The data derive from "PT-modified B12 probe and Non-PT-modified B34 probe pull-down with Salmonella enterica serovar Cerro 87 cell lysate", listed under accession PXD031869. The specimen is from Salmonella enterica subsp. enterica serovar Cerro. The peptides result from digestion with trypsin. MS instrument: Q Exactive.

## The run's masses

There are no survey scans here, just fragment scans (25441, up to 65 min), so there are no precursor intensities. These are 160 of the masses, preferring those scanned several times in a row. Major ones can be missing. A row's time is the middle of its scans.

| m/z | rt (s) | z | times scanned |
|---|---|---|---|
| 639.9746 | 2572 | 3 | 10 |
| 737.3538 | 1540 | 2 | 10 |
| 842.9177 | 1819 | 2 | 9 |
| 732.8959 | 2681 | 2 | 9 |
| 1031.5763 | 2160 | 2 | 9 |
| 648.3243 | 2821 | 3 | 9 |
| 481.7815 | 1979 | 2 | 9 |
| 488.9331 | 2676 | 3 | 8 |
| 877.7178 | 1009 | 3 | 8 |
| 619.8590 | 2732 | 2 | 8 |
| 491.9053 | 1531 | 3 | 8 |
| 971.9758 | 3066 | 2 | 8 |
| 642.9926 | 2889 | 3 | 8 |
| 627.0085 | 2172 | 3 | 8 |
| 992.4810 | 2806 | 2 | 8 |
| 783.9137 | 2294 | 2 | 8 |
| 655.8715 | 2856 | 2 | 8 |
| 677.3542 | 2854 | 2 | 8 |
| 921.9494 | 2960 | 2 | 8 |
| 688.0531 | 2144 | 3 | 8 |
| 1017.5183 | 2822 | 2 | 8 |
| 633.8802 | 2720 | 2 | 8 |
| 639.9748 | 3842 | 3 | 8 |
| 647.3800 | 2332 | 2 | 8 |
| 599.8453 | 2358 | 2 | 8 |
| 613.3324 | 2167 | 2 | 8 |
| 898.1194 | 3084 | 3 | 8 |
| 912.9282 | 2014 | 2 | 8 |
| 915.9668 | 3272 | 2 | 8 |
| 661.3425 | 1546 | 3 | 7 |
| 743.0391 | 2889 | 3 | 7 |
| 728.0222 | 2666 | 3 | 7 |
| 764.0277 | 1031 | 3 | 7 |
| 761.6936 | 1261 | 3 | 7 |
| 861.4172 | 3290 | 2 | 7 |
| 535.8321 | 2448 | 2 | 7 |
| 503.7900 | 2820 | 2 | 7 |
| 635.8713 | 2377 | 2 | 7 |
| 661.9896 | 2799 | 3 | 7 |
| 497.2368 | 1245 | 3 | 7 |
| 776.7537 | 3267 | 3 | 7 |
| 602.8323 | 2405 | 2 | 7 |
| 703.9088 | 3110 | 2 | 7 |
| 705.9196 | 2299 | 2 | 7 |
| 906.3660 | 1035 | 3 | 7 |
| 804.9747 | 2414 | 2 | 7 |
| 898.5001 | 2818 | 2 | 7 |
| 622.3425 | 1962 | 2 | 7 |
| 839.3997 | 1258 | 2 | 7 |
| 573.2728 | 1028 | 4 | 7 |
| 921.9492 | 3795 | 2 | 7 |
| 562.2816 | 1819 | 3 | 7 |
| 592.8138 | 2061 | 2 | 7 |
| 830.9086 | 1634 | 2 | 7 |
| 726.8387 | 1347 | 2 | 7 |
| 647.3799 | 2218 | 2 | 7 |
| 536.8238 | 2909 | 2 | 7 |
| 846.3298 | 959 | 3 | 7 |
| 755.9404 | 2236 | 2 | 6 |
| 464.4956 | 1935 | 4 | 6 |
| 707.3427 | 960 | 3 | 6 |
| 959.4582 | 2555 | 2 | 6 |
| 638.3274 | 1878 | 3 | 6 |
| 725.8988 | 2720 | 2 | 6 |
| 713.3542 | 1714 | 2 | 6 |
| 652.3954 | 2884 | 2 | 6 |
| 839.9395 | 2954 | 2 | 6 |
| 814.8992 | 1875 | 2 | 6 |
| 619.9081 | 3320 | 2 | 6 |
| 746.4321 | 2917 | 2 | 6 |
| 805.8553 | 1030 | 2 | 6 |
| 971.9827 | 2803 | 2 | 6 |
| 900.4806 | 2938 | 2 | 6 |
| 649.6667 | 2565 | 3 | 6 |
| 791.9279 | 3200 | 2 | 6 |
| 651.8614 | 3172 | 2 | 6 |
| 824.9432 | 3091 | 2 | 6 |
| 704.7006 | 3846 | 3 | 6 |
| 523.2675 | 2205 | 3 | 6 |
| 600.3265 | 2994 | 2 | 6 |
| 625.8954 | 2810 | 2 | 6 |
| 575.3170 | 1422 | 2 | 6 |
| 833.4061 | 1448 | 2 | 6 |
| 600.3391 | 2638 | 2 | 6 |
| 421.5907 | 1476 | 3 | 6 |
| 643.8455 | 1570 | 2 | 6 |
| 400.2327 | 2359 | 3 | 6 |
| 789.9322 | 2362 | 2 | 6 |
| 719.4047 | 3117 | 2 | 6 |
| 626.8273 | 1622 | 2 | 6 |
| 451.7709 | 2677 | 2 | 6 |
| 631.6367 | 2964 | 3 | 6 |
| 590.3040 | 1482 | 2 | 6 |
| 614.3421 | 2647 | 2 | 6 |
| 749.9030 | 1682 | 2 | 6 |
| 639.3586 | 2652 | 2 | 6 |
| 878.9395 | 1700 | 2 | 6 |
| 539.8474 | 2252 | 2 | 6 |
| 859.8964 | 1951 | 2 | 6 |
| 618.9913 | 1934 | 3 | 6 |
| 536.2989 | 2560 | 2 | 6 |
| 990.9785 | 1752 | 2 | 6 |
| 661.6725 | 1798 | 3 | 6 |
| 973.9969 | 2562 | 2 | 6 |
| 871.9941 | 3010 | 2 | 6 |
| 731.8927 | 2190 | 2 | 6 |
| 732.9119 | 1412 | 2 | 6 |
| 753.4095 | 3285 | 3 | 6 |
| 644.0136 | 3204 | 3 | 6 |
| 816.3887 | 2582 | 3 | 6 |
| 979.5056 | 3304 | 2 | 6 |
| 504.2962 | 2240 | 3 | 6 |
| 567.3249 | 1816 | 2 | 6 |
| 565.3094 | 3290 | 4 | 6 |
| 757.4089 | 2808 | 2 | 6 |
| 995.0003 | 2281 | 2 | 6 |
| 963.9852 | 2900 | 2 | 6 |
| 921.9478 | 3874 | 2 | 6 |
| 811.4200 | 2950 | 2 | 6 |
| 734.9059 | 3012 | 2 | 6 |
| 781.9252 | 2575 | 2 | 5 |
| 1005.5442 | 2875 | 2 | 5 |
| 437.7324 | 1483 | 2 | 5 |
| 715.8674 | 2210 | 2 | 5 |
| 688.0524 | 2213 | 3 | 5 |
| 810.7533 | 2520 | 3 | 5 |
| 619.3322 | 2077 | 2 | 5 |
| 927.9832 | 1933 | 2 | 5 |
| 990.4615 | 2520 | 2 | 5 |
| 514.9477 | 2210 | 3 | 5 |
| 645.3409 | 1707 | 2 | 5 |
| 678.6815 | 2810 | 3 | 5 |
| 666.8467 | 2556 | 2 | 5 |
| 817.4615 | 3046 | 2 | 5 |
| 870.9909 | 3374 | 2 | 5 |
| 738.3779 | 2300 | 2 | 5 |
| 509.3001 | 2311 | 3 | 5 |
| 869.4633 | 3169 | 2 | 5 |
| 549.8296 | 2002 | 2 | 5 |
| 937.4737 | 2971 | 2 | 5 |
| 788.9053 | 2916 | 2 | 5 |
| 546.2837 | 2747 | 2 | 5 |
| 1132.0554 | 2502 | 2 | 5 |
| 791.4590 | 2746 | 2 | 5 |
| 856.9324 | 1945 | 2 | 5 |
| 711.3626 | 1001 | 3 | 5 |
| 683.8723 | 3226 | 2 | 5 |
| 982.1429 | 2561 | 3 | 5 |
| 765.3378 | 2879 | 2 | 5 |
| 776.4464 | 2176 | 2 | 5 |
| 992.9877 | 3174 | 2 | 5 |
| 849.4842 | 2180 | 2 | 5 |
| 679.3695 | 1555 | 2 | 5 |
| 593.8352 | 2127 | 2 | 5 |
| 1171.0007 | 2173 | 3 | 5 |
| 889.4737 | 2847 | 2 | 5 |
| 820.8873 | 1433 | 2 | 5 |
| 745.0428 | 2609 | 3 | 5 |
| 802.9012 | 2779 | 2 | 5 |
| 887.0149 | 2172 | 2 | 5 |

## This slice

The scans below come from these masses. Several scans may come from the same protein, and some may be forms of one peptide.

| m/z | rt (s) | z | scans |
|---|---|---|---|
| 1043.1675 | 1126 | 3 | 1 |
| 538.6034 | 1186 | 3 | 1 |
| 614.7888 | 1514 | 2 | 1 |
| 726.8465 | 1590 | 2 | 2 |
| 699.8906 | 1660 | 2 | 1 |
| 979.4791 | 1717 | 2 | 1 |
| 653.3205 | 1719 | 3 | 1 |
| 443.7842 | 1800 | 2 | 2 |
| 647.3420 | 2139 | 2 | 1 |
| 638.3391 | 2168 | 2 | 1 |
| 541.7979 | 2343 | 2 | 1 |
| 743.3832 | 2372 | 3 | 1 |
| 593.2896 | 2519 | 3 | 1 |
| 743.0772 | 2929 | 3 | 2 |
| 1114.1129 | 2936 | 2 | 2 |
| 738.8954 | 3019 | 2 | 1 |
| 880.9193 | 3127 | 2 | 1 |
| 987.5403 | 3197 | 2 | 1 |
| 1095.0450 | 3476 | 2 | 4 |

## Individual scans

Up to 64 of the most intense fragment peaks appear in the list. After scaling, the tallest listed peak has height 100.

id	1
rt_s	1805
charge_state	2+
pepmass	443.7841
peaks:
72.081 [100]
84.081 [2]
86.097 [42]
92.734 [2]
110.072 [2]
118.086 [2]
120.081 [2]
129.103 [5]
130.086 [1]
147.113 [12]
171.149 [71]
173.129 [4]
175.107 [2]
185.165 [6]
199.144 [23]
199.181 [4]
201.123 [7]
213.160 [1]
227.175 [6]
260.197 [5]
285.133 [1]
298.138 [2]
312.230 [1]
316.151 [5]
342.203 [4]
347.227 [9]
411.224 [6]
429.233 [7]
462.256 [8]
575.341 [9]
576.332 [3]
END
Matched peaks:
72.08 → imm V
84.08 → imm K-NH3
86.10 → imm L/I
129.10 → y(1)-H2O+
130.09 → y(1)-NH3+
147.11 → y(1)+
171.15 → a(2)+
173.13 → internal SI-CO
185.17 → internal VI-CO
199.14 → b(2)+
199.18 → internal IL-CO
201.12 → internal SI
213.16 → internal VI
227.18 → internal IL
260.20 → y(2)+
298.14 → internal LDS-H2O
312.23 → b(3)+
316.15 → internal LDS
342.20 → internal ILD
347.23 → y(3)+
429.23 → internal ILDS
462.26 → y(4)+
575.34 → y(5)+
Sequence: VVILDSIK
Estimated confidence: firm
From: Transketolase (A6E75_17025, A0A2T9QCB0)

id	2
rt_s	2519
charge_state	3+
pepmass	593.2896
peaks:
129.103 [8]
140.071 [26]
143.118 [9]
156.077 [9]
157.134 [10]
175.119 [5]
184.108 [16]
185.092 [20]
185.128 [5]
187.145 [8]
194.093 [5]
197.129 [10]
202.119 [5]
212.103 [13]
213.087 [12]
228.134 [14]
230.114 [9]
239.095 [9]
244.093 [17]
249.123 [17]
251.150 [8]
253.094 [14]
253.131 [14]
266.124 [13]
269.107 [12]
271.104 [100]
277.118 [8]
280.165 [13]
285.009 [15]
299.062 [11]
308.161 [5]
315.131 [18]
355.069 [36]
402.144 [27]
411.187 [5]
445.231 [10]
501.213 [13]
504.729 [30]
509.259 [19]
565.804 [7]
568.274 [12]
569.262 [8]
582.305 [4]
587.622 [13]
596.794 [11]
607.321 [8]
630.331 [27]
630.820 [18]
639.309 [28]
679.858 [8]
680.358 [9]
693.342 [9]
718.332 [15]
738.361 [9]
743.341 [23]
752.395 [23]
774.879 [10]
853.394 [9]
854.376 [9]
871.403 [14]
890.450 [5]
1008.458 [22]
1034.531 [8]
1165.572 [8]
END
Matched peaks:
157.13 → internal AI-CO
185.13 → internal AI
202.12 → a(2)+
212.10 → b(2)-H2O+
213.09 → b(2)-NH3+
228.13 → internal LN
230.11 → b(2)+
244.09 → internal NE
251.15 → internal IH
253.09 → y(2)-H2O+
266.12 → internal HQ
269.11 → internal MH
271.10 → y(2)+
315.13 → internal NEA
402.14 → y(3)+
445.23 → b(8)-H2O++
501.21 → y(4)+
504.73 → y(8)++
509.26 → b(9)-H2O++
565.80 → b(10)-H2O++
568.27 → b(5)-H2O+
569.26 → b(5)-NH3+
596.79 → y(10)++
630.82 → b(11)-NH3++
639.31 → b(6)-H2O+
679.86 → b(12)-H2O++
680.36 → b(12)-H2O++ 13C
718.33 → y(12)++
743.34 → y(6)+
752.40 → b(7)-H2O+
774.88 → y(13)++
853.39 → y(7)-H2O+
854.38 → y(7)-NH3+
871.40 → y(7)+
1008.46 → y(8)+
Sequence: QTLNEAIHQLEVMHD
Estimated confidence: firm
From: Transketolase (A6E75_17025, A0A2T9QCB0)

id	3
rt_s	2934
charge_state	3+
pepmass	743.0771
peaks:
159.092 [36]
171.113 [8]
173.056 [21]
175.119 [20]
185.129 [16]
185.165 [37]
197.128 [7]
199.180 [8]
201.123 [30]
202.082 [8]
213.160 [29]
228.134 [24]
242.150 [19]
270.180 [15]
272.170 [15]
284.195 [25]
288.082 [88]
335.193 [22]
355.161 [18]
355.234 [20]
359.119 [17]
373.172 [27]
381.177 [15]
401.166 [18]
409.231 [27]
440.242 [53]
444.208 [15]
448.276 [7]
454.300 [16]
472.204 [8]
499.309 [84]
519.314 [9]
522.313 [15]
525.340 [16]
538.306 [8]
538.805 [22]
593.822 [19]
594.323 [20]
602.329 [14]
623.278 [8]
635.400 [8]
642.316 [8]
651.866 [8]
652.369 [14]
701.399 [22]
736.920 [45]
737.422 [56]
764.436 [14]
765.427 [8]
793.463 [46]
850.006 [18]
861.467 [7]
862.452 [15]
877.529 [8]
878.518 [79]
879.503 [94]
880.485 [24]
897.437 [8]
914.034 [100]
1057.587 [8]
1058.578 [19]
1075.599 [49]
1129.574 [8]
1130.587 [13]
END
Matched peaks:
171.11 → internal GL
173.06 → b(2)+
175.12 → y(1)+
185.13 → internal IA
197.13 → internal PV
228.13 → internal VQ
242.15 → internal IAG
270.18 → internal AVV
272.17 → y(2)+
284.20 → internal GLL
288.08 → b(3)+
355.16 → internal PADA
355.23 → internal IAGL
373.17 → a(4)+
381.18 → internal PPAD
401.17 → b(4)+
440.24 → y(8)++
444.21 → a(5)+
472.20 → b(5)+
499.31 → y(4)+
538.31 → y(10)++
593.82 → y(11)-NH3++
594.32 → y(11)-NH3++ 13C
602.33 → y(11)++
642.32 → b(7)+
651.87 → y(12)++
701.40 → y(13)++
736.92 → y(14)++
737.42 → y(14)++ 13C
793.46 → y(15)++
850.01 → y(16)++
861.47 → y(8)-H2O+
862.45 → y(8)-NH3+
878.52 → y(17)++
914.03 → y(18)++
1057.59 → y(10)-H2O+
1058.58 → y(10)-NH3+
1075.60 → y(10)+
Sequence: GDDIAGLLAVVQPVPPADARPR
Estimated confidence: firm
From: Transketolase (A6E75_17025, A0A2T9QCB0)

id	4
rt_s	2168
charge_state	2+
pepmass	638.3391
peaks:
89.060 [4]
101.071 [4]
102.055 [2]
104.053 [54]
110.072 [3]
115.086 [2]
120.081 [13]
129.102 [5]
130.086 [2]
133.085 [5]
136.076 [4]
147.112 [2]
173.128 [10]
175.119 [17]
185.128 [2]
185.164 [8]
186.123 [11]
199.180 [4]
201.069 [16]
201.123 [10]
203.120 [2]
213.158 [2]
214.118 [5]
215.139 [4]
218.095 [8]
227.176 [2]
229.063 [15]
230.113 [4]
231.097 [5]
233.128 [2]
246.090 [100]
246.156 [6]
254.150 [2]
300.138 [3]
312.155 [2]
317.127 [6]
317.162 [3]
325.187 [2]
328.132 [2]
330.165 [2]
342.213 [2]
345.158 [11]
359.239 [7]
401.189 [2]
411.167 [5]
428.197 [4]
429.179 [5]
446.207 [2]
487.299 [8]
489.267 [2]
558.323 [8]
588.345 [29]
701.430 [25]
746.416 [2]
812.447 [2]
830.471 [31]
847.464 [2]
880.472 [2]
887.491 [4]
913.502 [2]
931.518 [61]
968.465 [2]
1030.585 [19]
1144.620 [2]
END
Matched peaks:
101.07 → imm Q
102.06 → imm E
104.05 → imm M
173.13 → internal VT-CO
175.12 → y(1)+
185.13 → internal LA
186.12 → internal NV-CO
201.12 → internal VT
214.12 → internal NV
215.14 → internal IT
218.10 → a(2)+
229.06 → b(2)-NH3+
230.11 → internal TQ
231.10 → internal TE
246.09 → b(2)+
246.16 → y(2)+
312.16 → internal VTE-H2O
317.16 → a(3)+
328.13 → b(3)-NH3+
330.17 → internal VTE
342.21 → y(3)-NH3+
345.16 → b(3)+
359.24 → y(3)+
428.20 → b(4)-H2O+
429.18 → b(4)-NH3+
446.21 → b(4)+
487.30 → y(4)+
588.35 → y(5)+
701.43 → y(6)+
830.47 → y(7)+
913.50 → y(8)-H2O+
931.52 → y(8)+
1030.59 → y(9)+
1144.62 → y(10)+
Sequence: MNVTEITQLAR
Estimated confidence: firm
From: Transketolase (A6E75_17025, A0A2T9QCB0)

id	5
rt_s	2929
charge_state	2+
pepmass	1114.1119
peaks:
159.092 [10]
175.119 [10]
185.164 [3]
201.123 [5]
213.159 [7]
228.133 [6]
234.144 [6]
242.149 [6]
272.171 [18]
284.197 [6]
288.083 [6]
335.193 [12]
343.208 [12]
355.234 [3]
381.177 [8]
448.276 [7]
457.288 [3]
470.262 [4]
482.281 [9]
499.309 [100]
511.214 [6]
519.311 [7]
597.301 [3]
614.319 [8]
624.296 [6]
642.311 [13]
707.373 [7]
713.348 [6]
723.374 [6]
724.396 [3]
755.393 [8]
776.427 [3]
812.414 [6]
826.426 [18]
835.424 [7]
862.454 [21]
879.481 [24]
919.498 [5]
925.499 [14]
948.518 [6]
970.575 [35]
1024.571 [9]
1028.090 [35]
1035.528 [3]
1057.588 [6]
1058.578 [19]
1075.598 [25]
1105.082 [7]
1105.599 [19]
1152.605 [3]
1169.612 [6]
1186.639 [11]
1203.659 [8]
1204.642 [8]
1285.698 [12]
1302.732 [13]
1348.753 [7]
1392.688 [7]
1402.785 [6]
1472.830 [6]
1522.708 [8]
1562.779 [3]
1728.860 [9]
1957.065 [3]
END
The same neutral mass as scan 3, at another charge and at about the same time. Shared peaks include scan 3's b(3)+, b(7)+, y(1)+, y(2)+, y(4)+ and y(10)+.
Matched peaks:
175.12 → y(1)+
228.13 → internal VQ
242.15 → internal IAG
272.17 → y(2)+
284.20 → internal GLL
288.08 → b(3)+
355.23 → internal IAGL
381.18 → internal PPAD
482.28 → y(4)-NH3+
499.31 → y(4)+
511.21 → b(6)-H2O+
624.30 → b(7)-H2O+
642.31 → b(7)+
755.39 → b(8)+
826.43 → b(9)+
862.45 → y(8)-NH3+
879.48 → y(8)+
925.50 → b(10)+
970.58 → y(19)++
1024.57 → b(11)+
1028.09 → y(20)++
1057.59 → y(10)-H2O+
1058.58 → y(10)-NH3+
1075.60 → y(10)+
1105.60 → precursor-NH3++
1186.64 → y(11)-NH3+
1203.66 → y(11)+
1285.70 → y(12)-NH3+
1302.73 → y(12)+
1348.75 → b(14)+
1472.83 → y(14)+
Sequence: GDDIAGLLAVVQPVPPADARPR
Estimated confidence: firm
From: Transketolase (A6E75_17025, A0A2T9QCB0)

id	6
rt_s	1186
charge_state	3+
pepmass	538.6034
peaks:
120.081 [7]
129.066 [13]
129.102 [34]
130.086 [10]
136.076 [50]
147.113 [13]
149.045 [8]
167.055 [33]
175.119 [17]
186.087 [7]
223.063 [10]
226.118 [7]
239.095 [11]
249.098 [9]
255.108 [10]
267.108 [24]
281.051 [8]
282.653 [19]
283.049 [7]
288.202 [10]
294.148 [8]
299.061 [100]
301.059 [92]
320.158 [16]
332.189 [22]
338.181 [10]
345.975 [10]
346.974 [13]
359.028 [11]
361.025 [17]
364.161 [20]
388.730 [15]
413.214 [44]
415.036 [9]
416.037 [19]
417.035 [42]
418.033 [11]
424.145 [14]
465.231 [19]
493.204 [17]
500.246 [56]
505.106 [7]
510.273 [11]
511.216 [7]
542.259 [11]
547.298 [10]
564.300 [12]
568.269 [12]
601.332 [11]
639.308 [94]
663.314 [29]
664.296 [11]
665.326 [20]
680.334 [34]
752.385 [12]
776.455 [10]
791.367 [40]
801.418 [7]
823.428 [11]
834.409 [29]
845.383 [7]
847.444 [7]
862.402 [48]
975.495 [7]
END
Matched peaks:
129.10 → y(1)-H2O+
130.09 → y(1)-NH3+
136.08 → imm Y
147.11 → y(1)+
255.11 → b(2)-NH3+
320.16 → y(5)++
364.16 → internal PEH
413.21 → y(3)+
493.20 → internal PEHE
500.25 → b(4)+
542.26 → y(4)+
639.31 → y(5)+
663.31 → b(5)+
752.39 → y(6)+
791.37 → b(6)+
823.43 → y(7)+
834.41 → a(7)+
845.38 → b(7)-NH3+
862.40 → b(7)+
975.50 → b(8)+
Sequence: DRIDYQALPEHEK
Estimated confidence: firm
From: Ribonucleoside-diphosphate reductase 1 subunit beta (nrdB, P37427)

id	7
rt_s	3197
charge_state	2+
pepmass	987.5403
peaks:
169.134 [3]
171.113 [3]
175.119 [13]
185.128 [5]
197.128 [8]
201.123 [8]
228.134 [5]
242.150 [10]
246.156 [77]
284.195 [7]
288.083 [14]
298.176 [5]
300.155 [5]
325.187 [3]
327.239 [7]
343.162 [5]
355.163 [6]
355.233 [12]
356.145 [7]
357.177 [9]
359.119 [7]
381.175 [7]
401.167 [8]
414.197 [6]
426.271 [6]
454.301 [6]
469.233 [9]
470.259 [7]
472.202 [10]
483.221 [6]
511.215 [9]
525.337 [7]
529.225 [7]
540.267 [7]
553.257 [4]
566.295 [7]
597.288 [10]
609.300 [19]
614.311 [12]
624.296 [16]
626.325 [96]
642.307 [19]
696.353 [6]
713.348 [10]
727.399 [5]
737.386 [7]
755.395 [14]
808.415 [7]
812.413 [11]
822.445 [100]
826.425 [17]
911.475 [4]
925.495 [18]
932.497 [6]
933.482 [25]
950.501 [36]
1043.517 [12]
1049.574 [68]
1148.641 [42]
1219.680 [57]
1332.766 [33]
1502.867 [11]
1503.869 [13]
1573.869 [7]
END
Compared with scan 5, the neutral mass is about 253.14 Da lighter. Recurring here: scan 5's b(3)+, b(7)+, b(8)+, b(9)+, b(10)+ and y(1)+. Shifted by that mass: scan 5's y(8)+ to 626.33 (y(6)+ here), y(10)+ to 822.45 (y(8)+ here), y(11)+ to 950.50 (y(9)+ here), y(12)+ to 1049.57 (y(10)+ here), y(14)+ to 1219.68 (y(12)+ here).
Matched peaks:
169.13 → internal PV-CO
171.11 → internal GL
175.12 → y(1)+
185.13 → internal IA
197.13 → internal PV
228.13 → internal VQ
242.15 → internal IAG
246.16 → y(2)+
284.20 → internal GLL
288.08 → b(3)+
300.16 → internal DIA
325.19 → internal VQP
355.16 → internal PADA
355.23 → internal IAGL
357.18 → internal DIAG
381.18 → internal PPAD
401.17 → b(4)+
472.20 → b(5)+
511.22 → b(6)-H2O+
529.23 → b(6)+
609.30 → y(6)-NH3+
614.31 → a(7)+
624.30 → b(7)-H2O+
626.33 → y(6)+
642.31 → b(7)+
727.40 → a(8)+
737.39 → b(8)-H2O+
755.40 → b(8)+
808.42 → b(9)-H2O+
822.45 → y(8)+
826.43 → b(9)+
925.50 → b(10)+
932.50 → y(9)-H2O+
933.48 → y(9)-NH3+
950.50 → y(9)+
1049.57 → y(10)+
1148.64 → y(11)+
1219.68 → y(12)+
1332.77 → y(13)+
1502.87 → y(15)+
1503.87 → y(15)+ 13C
Sequence: GDDIAGLLAVVQPVPPADAR
Estimated confidence: firm
From: Transketolase (A6E75_17025, A0A2T9QCB0)

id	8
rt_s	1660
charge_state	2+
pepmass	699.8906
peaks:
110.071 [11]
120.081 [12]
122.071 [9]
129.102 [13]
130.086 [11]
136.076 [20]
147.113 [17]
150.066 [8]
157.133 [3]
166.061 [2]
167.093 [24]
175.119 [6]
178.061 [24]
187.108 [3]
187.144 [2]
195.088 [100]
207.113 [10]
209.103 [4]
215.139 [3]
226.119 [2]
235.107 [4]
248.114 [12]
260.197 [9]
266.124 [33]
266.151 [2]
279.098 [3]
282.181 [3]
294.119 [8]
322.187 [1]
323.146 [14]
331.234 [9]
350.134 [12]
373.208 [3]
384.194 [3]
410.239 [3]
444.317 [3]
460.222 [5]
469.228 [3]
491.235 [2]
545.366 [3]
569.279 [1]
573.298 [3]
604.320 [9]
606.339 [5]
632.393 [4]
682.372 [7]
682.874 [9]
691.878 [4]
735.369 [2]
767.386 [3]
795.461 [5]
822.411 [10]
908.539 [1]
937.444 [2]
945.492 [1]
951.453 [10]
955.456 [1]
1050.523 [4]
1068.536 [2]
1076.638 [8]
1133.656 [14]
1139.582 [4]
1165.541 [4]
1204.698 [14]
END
Matched peaks:
110.07 → imm H
129.10 → y(1)-H2O+
130.09 → y(1)-NH3+
136.08 → imm Y
147.11 → y(1)+
167.09 → a(2)+
187.14 → internal TL-CO
195.09 → b(2)+
209.10 → internal HA
215.14 → internal TL
226.12 → internal AGP
248.11 → b(3)-H2O+
260.20 → y(2)+
266.12 → b(3)+
282.18 → internal PAL
323.15 → b(4)+
331.23 → y(3)+
373.21 → internal STLA
384.19 → b(8)++
444.32 → y(4)+
469.23 → b(10)-H2O++
491.24 → b(6)+
545.37 → y(5)+
604.32 → b(7)+
632.39 → y(6)+
767.39 → b(8)+
795.46 → y(7)+
908.54 → y(8)+
937.44 → b(10)-H2O+
955.46 → b(10)+
1076.64 → y(10)+
1133.66 → y(11)+
1139.58 → b(12)+
1204.70 → y(12)+
Sequence: GHAGPALYSTLAIK
Estimated confidence: firm
From: Transketolase (A6E75_17025, A0A2T9QCB0)
Apparently also in the isolation window: AYDVESEGGVAFR/2 at m/z 700.33, with y(1)+ 175.12, b(2)+ 235.11, y(2)+ 322.19, b(3)+ 350.13, y(6)+ 606.34, y(8)+ 822.41, y(9)+ 951.45, y(10)+ 1050.52, y(11)+ 1165.54

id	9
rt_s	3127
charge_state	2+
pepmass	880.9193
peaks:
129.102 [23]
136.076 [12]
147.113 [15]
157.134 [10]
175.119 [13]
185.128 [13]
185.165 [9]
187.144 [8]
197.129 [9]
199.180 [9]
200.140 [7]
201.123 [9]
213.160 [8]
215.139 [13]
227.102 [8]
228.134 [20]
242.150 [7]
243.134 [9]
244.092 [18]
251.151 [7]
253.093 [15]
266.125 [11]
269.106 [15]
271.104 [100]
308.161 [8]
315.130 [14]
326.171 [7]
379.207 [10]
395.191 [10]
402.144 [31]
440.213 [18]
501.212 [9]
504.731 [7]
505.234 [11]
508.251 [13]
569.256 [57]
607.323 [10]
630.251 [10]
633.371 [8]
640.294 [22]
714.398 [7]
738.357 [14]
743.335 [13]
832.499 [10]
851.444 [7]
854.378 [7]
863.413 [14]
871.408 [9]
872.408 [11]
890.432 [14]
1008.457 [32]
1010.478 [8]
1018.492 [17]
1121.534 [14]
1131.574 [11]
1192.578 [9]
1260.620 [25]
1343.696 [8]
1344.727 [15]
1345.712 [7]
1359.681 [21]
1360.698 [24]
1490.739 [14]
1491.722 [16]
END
Relative to scan 2, this peptide measures about 17.02 Da lighter. Recurring here: scan 2's y(2)+, y(3)+, y(4)+, y(6)+, y(7)+, y(8)+ and y(8)++.
Matched peaks:
157.13 → internal AI-CO
185.13 → internal AI
187.14 → internal TL-CO
197.13 → internal TL-H2O
200.14 → internal LN-CO
215.14 → internal TL
228.13 → internal LN
242.15 → internal QL
243.13 → internal LE
244.09 → internal NE
251.15 → internal IH
253.09 → y(2)-H2O+
266.13 → internal HQ
269.11 → internal MH
271.10 → y(2)+
308.16 → b(3)-H2O+
315.13 → internal NEA
326.17 → b(3)+
379.21 → internal IHQ
402.14 → y(3)+
440.21 → b(4)+
501.21 → y(4)+
504.73 → y(8)++
508.25 → internal HQLE
569.26 → b(5)+
630.25 → y(5)+
640.29 → b(6)+
743.34 → y(6)+
854.38 → y(7)-NH3+
871.41 → y(7)+
872.41 → precursor-NH3++
890.43 → b(8)+
1008.46 → y(8)+
1018.49 → b(9)+
1121.53 → y(9)+
1131.57 → b(10)+
1192.58 → y(10)+
1260.62 → b(11)+
1359.68 → b(12)+
1490.74 → b(13)+
Sequence: [-17.0265]-QTLNEAIHQLEVMHD
Estimated confidence: firm
From: Transketolase (A6E75_17025, A0A2T9QCB0)

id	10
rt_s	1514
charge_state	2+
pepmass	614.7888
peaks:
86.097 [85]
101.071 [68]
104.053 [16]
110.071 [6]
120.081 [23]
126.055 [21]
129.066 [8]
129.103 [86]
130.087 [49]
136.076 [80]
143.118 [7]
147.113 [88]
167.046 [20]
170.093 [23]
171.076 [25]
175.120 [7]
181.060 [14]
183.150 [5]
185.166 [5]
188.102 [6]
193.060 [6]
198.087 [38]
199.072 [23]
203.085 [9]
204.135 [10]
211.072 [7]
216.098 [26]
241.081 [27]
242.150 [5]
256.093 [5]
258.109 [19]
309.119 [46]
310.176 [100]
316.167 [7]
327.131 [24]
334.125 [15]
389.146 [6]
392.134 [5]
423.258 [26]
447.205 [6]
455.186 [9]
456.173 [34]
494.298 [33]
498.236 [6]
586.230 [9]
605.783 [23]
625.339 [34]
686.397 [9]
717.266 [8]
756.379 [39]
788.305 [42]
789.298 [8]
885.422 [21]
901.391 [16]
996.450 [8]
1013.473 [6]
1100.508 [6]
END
Matched peaks:
86.10 → imm L/I
101.07 → a(1)+
104.05 → imm M
129.10 → y(1)-H2O+
130.09 → y(1)-NH3+
136.08 → imm Y
147.11 → y(1)+
188.10 → a(2)+
198.09 → b(2)-H2O+
199.07 → b(2)-NH3+
203.09 → internal MA
216.10 → b(2)+
258.11 → internal QE
310.18 → y(2)+
316.17 → internal MAL
327.13 → b(3)-NH3+
334.13 → internal MMA
389.15 → internal QEM
423.26 → y(3)+
455.19 → b(4)-H2O+
456.17 → b(4)-NH3+
494.30 → y(4)+
498.24 → y(8)-H2O++
586.23 → b(5)-H2O+
605.78 → precursor-H2O++
625.34 → y(5)+
717.27 → b(6)-H2O+
756.38 → y(6)+
788.31 → b(7)-H2O+
789.30 → b(7)-NH3+
885.42 → y(7)+
901.39 → b(8)-H2O+
996.45 → y(8)-NH3+
1013.47 → y(8)+
1100.51 → y(9)+
Sequence: QSQEMMALYK
Estimated confidence: firm
From: Membrane protein insertase YidC (yidC, Q8ZKY4)

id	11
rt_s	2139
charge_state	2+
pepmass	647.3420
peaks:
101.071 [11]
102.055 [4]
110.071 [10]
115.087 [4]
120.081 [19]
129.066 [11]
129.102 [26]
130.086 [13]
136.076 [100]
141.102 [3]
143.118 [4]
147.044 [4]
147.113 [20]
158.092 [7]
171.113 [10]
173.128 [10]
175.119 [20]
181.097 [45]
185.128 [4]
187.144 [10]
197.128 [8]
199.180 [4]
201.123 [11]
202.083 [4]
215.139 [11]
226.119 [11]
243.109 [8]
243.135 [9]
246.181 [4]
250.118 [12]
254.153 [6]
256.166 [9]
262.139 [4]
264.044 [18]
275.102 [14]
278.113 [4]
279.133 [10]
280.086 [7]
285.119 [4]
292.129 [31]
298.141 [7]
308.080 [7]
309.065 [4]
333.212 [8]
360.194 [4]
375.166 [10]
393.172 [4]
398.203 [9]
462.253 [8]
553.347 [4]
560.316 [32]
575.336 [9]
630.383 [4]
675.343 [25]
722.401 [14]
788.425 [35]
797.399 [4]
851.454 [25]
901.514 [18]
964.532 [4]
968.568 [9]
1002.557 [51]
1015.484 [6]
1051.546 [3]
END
Matched peaks:
101.07 → imm Q
136.08 → imm Y
158.09 → y(1)-NH3+
173.13 → internal SI-CO
175.12 → y(1)+
187.14 → internal TL-CO
197.13 → internal TL-H2O
201.12 → internal SI
215.14 → internal TL
275.10 → b(2)-NH3+
292.13 → b(2)+
375.17 → b(3)-H2O+
560.32 → y(5)+
675.34 → y(6)+
788.43 → y(7)+
901.51 → y(8)+
1002.56 → y(9)+
Sequence: YQTLLDSIQGR
Estimated confidence: firm
From: Ribonucleoside-diphosphate reductase 1 subunit beta (nrdB, P37427)

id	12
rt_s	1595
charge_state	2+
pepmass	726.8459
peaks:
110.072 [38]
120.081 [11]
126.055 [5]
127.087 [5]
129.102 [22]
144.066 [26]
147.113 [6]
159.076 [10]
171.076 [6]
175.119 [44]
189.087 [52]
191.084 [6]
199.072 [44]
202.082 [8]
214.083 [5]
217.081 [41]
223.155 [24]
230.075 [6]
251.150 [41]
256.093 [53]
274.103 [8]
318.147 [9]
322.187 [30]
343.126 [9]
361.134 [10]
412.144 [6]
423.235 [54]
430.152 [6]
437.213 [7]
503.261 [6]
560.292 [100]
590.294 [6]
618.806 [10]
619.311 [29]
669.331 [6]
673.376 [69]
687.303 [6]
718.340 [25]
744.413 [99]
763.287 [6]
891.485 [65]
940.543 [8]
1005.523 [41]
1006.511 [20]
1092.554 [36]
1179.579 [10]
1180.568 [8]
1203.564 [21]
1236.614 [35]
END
Matched peaks:
110.07 → imm H
120.08 → imm F
159.08 → internal TG
175.12 → y(1)+
189.09 → a(2)+
199.07 → b(2)-H2O+
202.08 → internal SN
217.08 → b(2)+
223.16 → internal LH-CO
251.15 → internal LH
256.09 → b(3)-H2O+
274.10 → b(3)+
322.19 → y(2)+
343.13 → b(4)-H2O+
361.13 → b(4)+
423.24 → y(3)+
430.15 → b(5)-H2O+
503.26 → y(8)++
560.29 → y(4)+
590.29 → y(10)++
618.81 → y(11)++
669.33 → y(12)++
673.38 → y(5)+
718.34 → precursor-NH3++
744.41 → y(6)+
763.29 → b(8)-NH3+
891.49 → y(7)+
1005.52 → y(8)+
1092.55 → y(9)+
1179.58 → y(10)+
1236.61 → y(11)+
Sequence: DTGSSNFALHTFR
Estimated confidence: firm
From: Membrane protein insertase YidC (yidC, Q8ZKY4)

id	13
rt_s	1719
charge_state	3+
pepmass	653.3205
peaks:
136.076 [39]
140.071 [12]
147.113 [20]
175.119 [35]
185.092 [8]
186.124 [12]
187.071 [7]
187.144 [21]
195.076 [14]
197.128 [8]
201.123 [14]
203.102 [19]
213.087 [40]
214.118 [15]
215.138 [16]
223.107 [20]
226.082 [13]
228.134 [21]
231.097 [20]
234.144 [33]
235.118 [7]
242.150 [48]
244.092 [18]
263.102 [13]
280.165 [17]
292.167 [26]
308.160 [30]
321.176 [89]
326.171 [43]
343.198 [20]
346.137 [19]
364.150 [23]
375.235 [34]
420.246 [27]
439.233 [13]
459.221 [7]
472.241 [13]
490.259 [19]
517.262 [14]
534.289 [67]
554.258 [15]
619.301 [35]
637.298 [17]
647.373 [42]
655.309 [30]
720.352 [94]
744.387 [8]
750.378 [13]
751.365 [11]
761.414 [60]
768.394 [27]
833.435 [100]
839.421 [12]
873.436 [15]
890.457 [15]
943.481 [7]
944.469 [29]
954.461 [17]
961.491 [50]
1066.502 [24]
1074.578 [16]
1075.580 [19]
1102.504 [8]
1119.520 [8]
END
Matched peaks:
136.08 → imm Y
147.11 → y(1)+
234.14 → y(2)+
292.17 → b(2)+
321.18 → y(3)+
346.14 → internal FDT-H2O
364.15 → internal FDT
420.25 → y(4)+
439.23 → b(3)+
517.26 → y(5)-NH3+
534.29 → y(5)+
554.26 → b(4)+
637.30 → b(5)-H2O+
647.37 → y(6)+
655.31 → b(5)+
744.39 → y(7)-NH3+
750.38 → b(6)-H2O+
751.37 → b(6)-NH3+
761.41 → y(7)+
768.39 → b(6)+
839.42 → b(7)+
873.44 → y(8)-NH3+
890.46 → y(8)+
954.46 → b(8)+
1102.50 → y(10)-NH3+
1119.52 → y(10)+
Sequence: YKFDTIADNENLNVSSK
Estimated confidence: firm
From: Membrane protein insertase YidC (yidC, Q8ZKY4)
Apparently also in the isolation window: ETLQLTEDSLR/2 at m/z 652.84, with y(1)+ 175.12, b(2)+ 231.10, y(3)+ 375.24, b(4)+ 472.24, y(4)+ 490.26, y(5)+ 619.30, y(6)+ 720.35, y(7)+ 833.44, y(8)+ 961.49, y(9)+ 1074.58

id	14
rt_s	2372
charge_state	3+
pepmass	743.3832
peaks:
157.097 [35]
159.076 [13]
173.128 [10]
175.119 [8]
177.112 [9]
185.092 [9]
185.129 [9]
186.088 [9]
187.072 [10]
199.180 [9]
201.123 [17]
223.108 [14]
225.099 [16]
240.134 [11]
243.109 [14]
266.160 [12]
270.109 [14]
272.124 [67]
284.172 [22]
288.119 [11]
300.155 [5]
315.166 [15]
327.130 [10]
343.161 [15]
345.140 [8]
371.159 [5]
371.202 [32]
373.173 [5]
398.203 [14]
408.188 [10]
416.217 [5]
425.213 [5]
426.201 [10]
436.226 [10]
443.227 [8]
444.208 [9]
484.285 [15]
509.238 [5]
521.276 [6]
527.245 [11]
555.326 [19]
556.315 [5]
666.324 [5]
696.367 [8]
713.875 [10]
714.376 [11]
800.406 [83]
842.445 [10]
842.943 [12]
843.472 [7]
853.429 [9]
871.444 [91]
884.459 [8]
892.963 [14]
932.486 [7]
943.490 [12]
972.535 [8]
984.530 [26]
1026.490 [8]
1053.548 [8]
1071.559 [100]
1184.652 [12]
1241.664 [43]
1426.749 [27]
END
Matched peaks:
157.10 → b(2)+
159.08 → internal TG
173.13 → internal SL-CO
185.13 → internal IA
186.09 → internal GQ
187.07 → internal DA
201.12 → internal SL
225.10 → internal SH
243.11 → internal GQG
266.16 → y(2)-H2O+
270.11 → internal DAT-H2O
272.12 → b(3)+
284.17 → y(2)+
288.12 → internal DAT
315.17 → a(4)+
343.16 → b(4)+
371.20 → y(3)+
416.22 → a(5)+
426.20 → b(5)-H2O+
436.23 → y(9)++
444.21 → b(5)+
484.29 → y(4)+
527.25 → b(6)-H2O+
555.33 → y(5)+
713.88 → y(15)++
714.38 → y(15)++ 13C
800.41 → y(8)+
842.45 → y(18)++
842.94 → y(18)++ 13C
853.43 → y(9)-H2O+
871.44 → y(9)+
884.46 → y(19)-NH3++
892.96 → y(19)++
943.49 → y(20)++
984.53 → y(10)+
1026.49 → b(12)-H2O+
1053.55 → y(11)-H2O+
1071.56 → y(11)+
1184.65 → y(12)+
1241.66 → y(13)+
1426.75 → y(15)+
Sequence: GVDATTGSLGQGISIAGGMALSHK
Estimated confidence: firm
From: Transketolase (A6E75_17025, A0A2T9QCB0)

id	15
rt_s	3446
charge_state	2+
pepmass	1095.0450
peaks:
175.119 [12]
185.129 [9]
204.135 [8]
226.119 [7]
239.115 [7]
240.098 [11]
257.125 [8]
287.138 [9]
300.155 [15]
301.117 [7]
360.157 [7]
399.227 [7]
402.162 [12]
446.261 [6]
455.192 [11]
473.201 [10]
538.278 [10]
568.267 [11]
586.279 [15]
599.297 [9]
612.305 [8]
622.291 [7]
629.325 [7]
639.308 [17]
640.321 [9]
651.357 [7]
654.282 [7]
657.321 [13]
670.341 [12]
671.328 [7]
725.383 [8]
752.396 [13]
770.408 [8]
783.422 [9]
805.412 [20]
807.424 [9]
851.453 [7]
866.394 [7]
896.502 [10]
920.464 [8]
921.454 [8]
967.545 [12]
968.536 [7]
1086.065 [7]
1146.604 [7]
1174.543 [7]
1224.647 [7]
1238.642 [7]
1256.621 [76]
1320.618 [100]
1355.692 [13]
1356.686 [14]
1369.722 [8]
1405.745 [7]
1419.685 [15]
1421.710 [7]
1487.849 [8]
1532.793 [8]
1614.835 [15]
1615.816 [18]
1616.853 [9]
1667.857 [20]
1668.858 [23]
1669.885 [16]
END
Matched peaks:
204.14 → y(2)+
239.12 → b(2)-H2O+
240.10 → b(2)-NH3+
257.13 → b(2)+
446.26 → y(4)+
629.33 → y(11)-NH3++
654.28 → b(6)-NH3+
805.41 → y(7)+
Sequence: QQLDGELEEIINPFDLEGK as its M+2 isotope
Estimated confidence: tentative
Alternatives: QQLDGELEEIIN[+0.9840]PFDLEGK as its M+1 isotope (speculative)
From: Transketolase (A6E75_17025, A0A2T9QCB0), if the peptide is right

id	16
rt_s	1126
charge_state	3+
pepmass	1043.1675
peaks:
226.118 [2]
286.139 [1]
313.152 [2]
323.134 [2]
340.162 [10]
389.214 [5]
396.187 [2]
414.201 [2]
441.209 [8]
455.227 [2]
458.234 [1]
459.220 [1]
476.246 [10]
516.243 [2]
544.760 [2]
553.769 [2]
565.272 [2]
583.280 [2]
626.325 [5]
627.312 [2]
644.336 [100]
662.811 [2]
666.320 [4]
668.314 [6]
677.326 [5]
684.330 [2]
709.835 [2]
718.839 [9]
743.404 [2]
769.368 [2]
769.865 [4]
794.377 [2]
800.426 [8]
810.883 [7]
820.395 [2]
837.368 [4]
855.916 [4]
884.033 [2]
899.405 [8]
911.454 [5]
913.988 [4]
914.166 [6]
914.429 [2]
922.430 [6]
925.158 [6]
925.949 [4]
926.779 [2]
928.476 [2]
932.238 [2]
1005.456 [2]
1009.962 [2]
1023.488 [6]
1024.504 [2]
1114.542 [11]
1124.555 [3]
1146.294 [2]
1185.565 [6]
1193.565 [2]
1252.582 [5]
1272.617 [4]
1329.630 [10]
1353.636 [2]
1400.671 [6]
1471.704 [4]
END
Matched peaks:
226.12 → internal PQ
313.15 → internal PASG
323.13 → b(3)-NH3+
340.16 → b(3)+
389.21 → y(4)+
441.21 → internal PASGQ
455.23 → internal QPQT
458.23 → y(5)-H2O+
459.22 → y(5)-NH3+
476.25 → y(5)+
565.27 → b(5)+
583.28 → internal PQTQQ
626.33 → y(7)-H2O+
627.31 → y(7)-NH3+
644.34 → y(7)+
666.32 → b(6)+
684.33 → internal PQTQQT
743.40 → y(8)+
794.38 → b(7)+
800.43 → y(9)+
911.45 → y(10)-NH3+
922.43 → b(8)+
928.48 → y(10)+
1023.49 → b(9)+
1114.54 → y(12)+
1252.58 → b(11)+
1272.62 → y(14)+
1329.63 → y(15)+
1353.64 → b(12)+
1400.67 → y(16)+
1471.70 → y(17)+
Sequence: NPQPQTQQTTQTTTTAAGSAADQGVPASGQGK
Estimated confidence: firm
From: Membrane protein insertase YidC (yidC, Q8ZKY4)

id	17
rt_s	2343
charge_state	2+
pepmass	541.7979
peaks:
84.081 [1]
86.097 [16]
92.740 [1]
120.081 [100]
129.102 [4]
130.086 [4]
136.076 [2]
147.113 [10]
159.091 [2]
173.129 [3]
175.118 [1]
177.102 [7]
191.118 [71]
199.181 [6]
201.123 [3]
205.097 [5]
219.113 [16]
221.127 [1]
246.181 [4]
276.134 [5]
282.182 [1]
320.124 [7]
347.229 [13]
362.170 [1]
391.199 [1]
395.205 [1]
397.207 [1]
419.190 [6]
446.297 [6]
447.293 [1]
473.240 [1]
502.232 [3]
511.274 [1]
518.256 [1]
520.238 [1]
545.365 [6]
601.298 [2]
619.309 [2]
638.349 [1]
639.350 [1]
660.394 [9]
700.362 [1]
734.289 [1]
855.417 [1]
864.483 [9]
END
Matched peaks:
84.08 → imm K-NH3
120.08 → imm F
129.10 → y(1)-H2O+
130.09 → y(1)-NH3+
147.11 → y(1)+
173.13 → internal VT-CO
177.10 → internal FG-CO
191.12 → a(2)+
201.12 → internal VT
205.10 → internal FG
219.11 → b(2)+
246.18 → y(2)+
276.13 → b(3)+
320.12 → internal GFD
347.23 → y(3)+
362.17 → internal FDV
419.19 → internal GFDV
446.30 → y(4)+
545.37 → y(5)+
660.39 → y(6)+
864.48 → y(8)+
Sequence: AFGFDVVTVK
Estimated confidence: firm
From: Transketolase (A6E75_17025, A0A2T9QCB0)

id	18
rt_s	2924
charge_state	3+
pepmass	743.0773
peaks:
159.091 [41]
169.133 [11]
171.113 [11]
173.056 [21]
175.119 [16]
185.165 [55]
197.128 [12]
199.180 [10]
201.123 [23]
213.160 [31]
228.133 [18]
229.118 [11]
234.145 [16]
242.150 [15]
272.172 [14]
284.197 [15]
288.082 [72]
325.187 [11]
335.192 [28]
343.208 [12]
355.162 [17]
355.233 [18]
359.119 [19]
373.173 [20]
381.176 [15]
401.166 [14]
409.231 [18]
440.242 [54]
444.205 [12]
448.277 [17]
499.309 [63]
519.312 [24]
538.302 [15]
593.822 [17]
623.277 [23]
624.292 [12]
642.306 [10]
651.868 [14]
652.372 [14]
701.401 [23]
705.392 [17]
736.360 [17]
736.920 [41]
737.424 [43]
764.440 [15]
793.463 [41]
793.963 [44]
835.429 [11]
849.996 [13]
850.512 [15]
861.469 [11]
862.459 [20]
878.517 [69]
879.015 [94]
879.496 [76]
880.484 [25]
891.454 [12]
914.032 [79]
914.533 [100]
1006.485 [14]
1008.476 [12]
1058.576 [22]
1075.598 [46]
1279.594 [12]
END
Same precursor as scan 3 and at about the same time. Recurring here: scan 3's y(10)++, y(12)++, y(13)++, y(14)++, y(15)++, y(16)++, y(17)++ and y(18)++.
Matched peaks:
169.13 → internal PV-CO
171.11 → internal GL
173.06 → b(2)+
175.12 → y(1)+
197.13 → internal PV
201.12 → internal DI-CO
228.13 → internal VQ
229.12 → internal DI
242.15 → internal IAG
272.17 → y(2)+
284.20 → internal GLL
288.08 → b(3)+
325.19 → internal VQP
355.16 → internal PADA
355.23 → internal IAGL
373.17 → a(4)+
381.18 → internal PPAD
401.17 → b(4)+
440.24 → y(8)++
499.31 → y(4)+
538.30 → y(10)++
593.82 → y(11)-NH3++
624.29 → b(7)-H2O+
642.31 → b(7)+
651.87 → y(12)++
652.37 → y(12)++ 13C
701.40 → y(13)++
736.92 → y(14)++
737.42 → y(14)++ 13C
793.46 → y(15)++
793.96 → y(15)++ 13C
850.00 → y(16)++
861.47 → y(8)-H2O+
862.46 → y(8)-NH3+
878.52 → y(17)++
879.02 → y(17)++ 13C
914.03 → y(18)++
914.53 → y(18)++ 13C
1058.58 → y(10)-NH3+
1075.60 → y(10)+
Sequence: GDDIAGLLAVVQPVPPADARPR
Estimated confidence: firm
From: Transketolase (A6E75_17025, A0A2T9QCB0)
Apparently also in the isolation window: VLIDEHQLSWDDAWAITSK/3 at m/z 743.04, with b(2)+ 213.16, y(2)+ 234.15, y(3)+ 335.19, y(4)+ 448.28, y(5)+ 519.31, y(6)+ 705.39, b(7)+ 835.43, y(8)+ 891.45, y(9)+ 1006.49, y(11)+ 1279.59

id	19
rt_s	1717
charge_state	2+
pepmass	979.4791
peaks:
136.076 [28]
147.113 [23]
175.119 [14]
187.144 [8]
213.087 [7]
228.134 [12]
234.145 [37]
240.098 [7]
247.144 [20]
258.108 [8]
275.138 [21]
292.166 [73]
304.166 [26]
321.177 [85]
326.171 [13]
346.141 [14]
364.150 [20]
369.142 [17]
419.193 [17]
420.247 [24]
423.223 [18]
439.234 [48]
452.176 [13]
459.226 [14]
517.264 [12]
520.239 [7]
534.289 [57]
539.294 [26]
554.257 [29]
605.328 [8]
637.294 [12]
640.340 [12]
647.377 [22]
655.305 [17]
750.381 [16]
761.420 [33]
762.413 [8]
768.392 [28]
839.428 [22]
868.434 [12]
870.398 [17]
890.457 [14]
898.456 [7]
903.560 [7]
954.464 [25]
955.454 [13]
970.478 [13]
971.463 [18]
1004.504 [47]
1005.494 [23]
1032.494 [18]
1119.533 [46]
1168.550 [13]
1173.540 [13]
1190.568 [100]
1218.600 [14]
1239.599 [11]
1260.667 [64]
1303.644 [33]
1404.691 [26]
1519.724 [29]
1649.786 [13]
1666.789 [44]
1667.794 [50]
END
Same neutral mass as scan 13, at another charge and at about the same time. The peaks in common include that scan's y(2)+, y(3)+, y(4)+, y(5)+, y(6)+, y(7)+, y(8)+ and y(10)+.
Matched peaks:
136.08 → imm Y
147.11 → y(1)+
228.13 → internal NL
234.15 → y(2)+
275.14 → b(2)-NH3+
292.17 → b(2)+
321.18 → y(3)+
346.14 → internal FDT-H2O
364.15 → internal FDT
420.25 → y(4)+
439.23 → b(3)+
517.26 → y(5)-NH3+
534.29 → y(5)+
554.26 → b(4)+
637.29 → b(5)-H2O+
647.38 → y(6)+
655.31 → b(5)+
750.38 → b(6)-H2O+
761.42 → y(7)+
768.39 → b(6)+
839.43 → b(7)+
890.46 → y(8)+
954.46 → b(8)+
970.48 → precursor-H2O++
1004.50 → y(9)+
1119.53 → y(10)+
1173.54 → y(11)-NH3+
1190.57 → y(11)+
1303.64 → y(12)+
1404.69 → y(13)+
1519.72 → y(14)+
1649.79 → y(15)-NH3+
1666.79 → y(15)+
1667.79 → y(15)+ 13C
Sequence: YKFDTIADNENLNVSSK
Estimated confidence: firm
From: Membrane protein insertase YidC (yidC, Q8ZKY4)

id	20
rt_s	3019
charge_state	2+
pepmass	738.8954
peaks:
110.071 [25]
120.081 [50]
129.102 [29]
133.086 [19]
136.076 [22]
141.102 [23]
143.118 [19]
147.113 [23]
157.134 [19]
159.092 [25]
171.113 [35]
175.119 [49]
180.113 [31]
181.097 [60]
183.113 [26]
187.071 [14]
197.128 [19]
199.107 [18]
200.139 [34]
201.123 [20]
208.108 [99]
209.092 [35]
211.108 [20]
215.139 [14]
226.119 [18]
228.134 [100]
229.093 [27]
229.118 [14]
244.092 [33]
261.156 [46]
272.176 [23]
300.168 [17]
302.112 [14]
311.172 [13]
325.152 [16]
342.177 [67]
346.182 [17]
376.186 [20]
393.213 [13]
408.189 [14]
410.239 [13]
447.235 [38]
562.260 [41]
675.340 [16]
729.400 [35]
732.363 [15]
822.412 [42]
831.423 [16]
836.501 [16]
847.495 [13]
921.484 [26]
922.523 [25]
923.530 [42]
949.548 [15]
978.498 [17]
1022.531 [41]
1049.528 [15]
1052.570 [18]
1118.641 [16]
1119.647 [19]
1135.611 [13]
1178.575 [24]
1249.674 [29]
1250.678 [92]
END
Matched peaks:
120.08 → imm F
129.10 → y(1)-H2O+
147.11 → y(1)+
159.09 → imm W
200.14 → a(2)+
211.11 → b(2)-NH3+
228.13 → b(2)+
261.16 → y(2)+
325.15 → b(3)-NH3+
342.18 → b(3)+
376.19 → internal FID
447.24 → y(3)+
562.26 → y(4)+
675.34 → y(5)+
822.41 → y(6)+
921.48 → y(7)+
1022.53 → y(8)+
1135.61 → y(9)+
Sequence: LNNLTVFIDWNK
Estimated confidence: firm
From: Transketolase (A6E75_17025, A0A2T9QCB0)

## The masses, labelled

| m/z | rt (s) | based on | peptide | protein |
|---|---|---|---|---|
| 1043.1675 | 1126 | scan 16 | NPQPQTQQTTQTTTTAAGSAADQGVPASGQGK | yidC |
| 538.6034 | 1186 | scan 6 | DRIDYQALPEHEK | nrdB |
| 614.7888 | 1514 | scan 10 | QSQEMMALYK | yidC |
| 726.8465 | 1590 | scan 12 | DTGSSNFALHTFR | yidC |
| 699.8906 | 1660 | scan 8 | GHAGPALYSTLAIK | Transketolase (A0A2T9QCB0) |
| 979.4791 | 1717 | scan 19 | YKFDTIADNENLNVSSK | yidC |
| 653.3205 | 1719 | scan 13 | YKFDTIADNENLNVSSK | yidC |
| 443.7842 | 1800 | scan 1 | VVILDSIK | Transketolase (A0A2T9QCB0) |
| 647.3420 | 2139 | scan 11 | YQTLLDSIQGR | nrdB |
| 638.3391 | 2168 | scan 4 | MNVTEITQLAR | Transketolase (A0A2T9QCB0) |
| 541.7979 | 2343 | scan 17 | AFGFDVVTVK | Transketolase (A0A2T9QCB0) |
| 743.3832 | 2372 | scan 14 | GVDATTGSLGQGISIAGGMALSHK | Transketolase (A0A2T9QCB0) |
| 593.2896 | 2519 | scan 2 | QTLNEAIHQLEVMHD | Transketolase (A0A2T9QCB0) |
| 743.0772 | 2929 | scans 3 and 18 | GDDIAGLLAVVQPVPPADARPR | Transketolase (A0A2T9QCB0) |
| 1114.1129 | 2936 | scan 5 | GDDIAGLLAVVQPVPPADARPR | Transketolase (A0A2T9QCB0) |
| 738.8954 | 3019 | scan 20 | LNNLTVFIDWNK | Transketolase (A0A2T9QCB0) |
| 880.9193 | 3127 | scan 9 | [-17.0265]-QTLNEAIHQLEVMHD | Transketolase (A0A2T9QCB0) |
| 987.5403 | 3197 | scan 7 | GDDIAGLLAVVQPVPPADAR | Transketolase (A0A2T9QCB0) |
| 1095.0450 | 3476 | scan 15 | QQLDGELEEIINPFDLEGK as its M+2 isotope (only a guess) | Transketolase (A0A2T9QCB0), if the peptide is right |

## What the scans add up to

- Scans 1, 2, 3, 4, 5, 7, 8, 9, 14, 17, 18 and 20: 9 peptides of Transketolase (A6E75_17025, A0A2T9QCB0). These scans cover residues 1-11, 67-80, 109-132, 166-177, 199-238 and 262-276 of its 276 residues. Scan 15 may belong here too.
- Scans 6 and 11: 2 peptides of Ribonucleoside-diphosphate reductase 1 subunit beta (nrdB, P37427). These scans cover residues 59-71 and 80-90 of its 376 residues.
- Scans 10, 12, 13, 16 and 19: 4 peptides of Membrane protein insertase YidC (yidC, Q8ZKY4). These scans cover residues 28-59, 207-219, 233-249 and 404-413 of its 548 residues.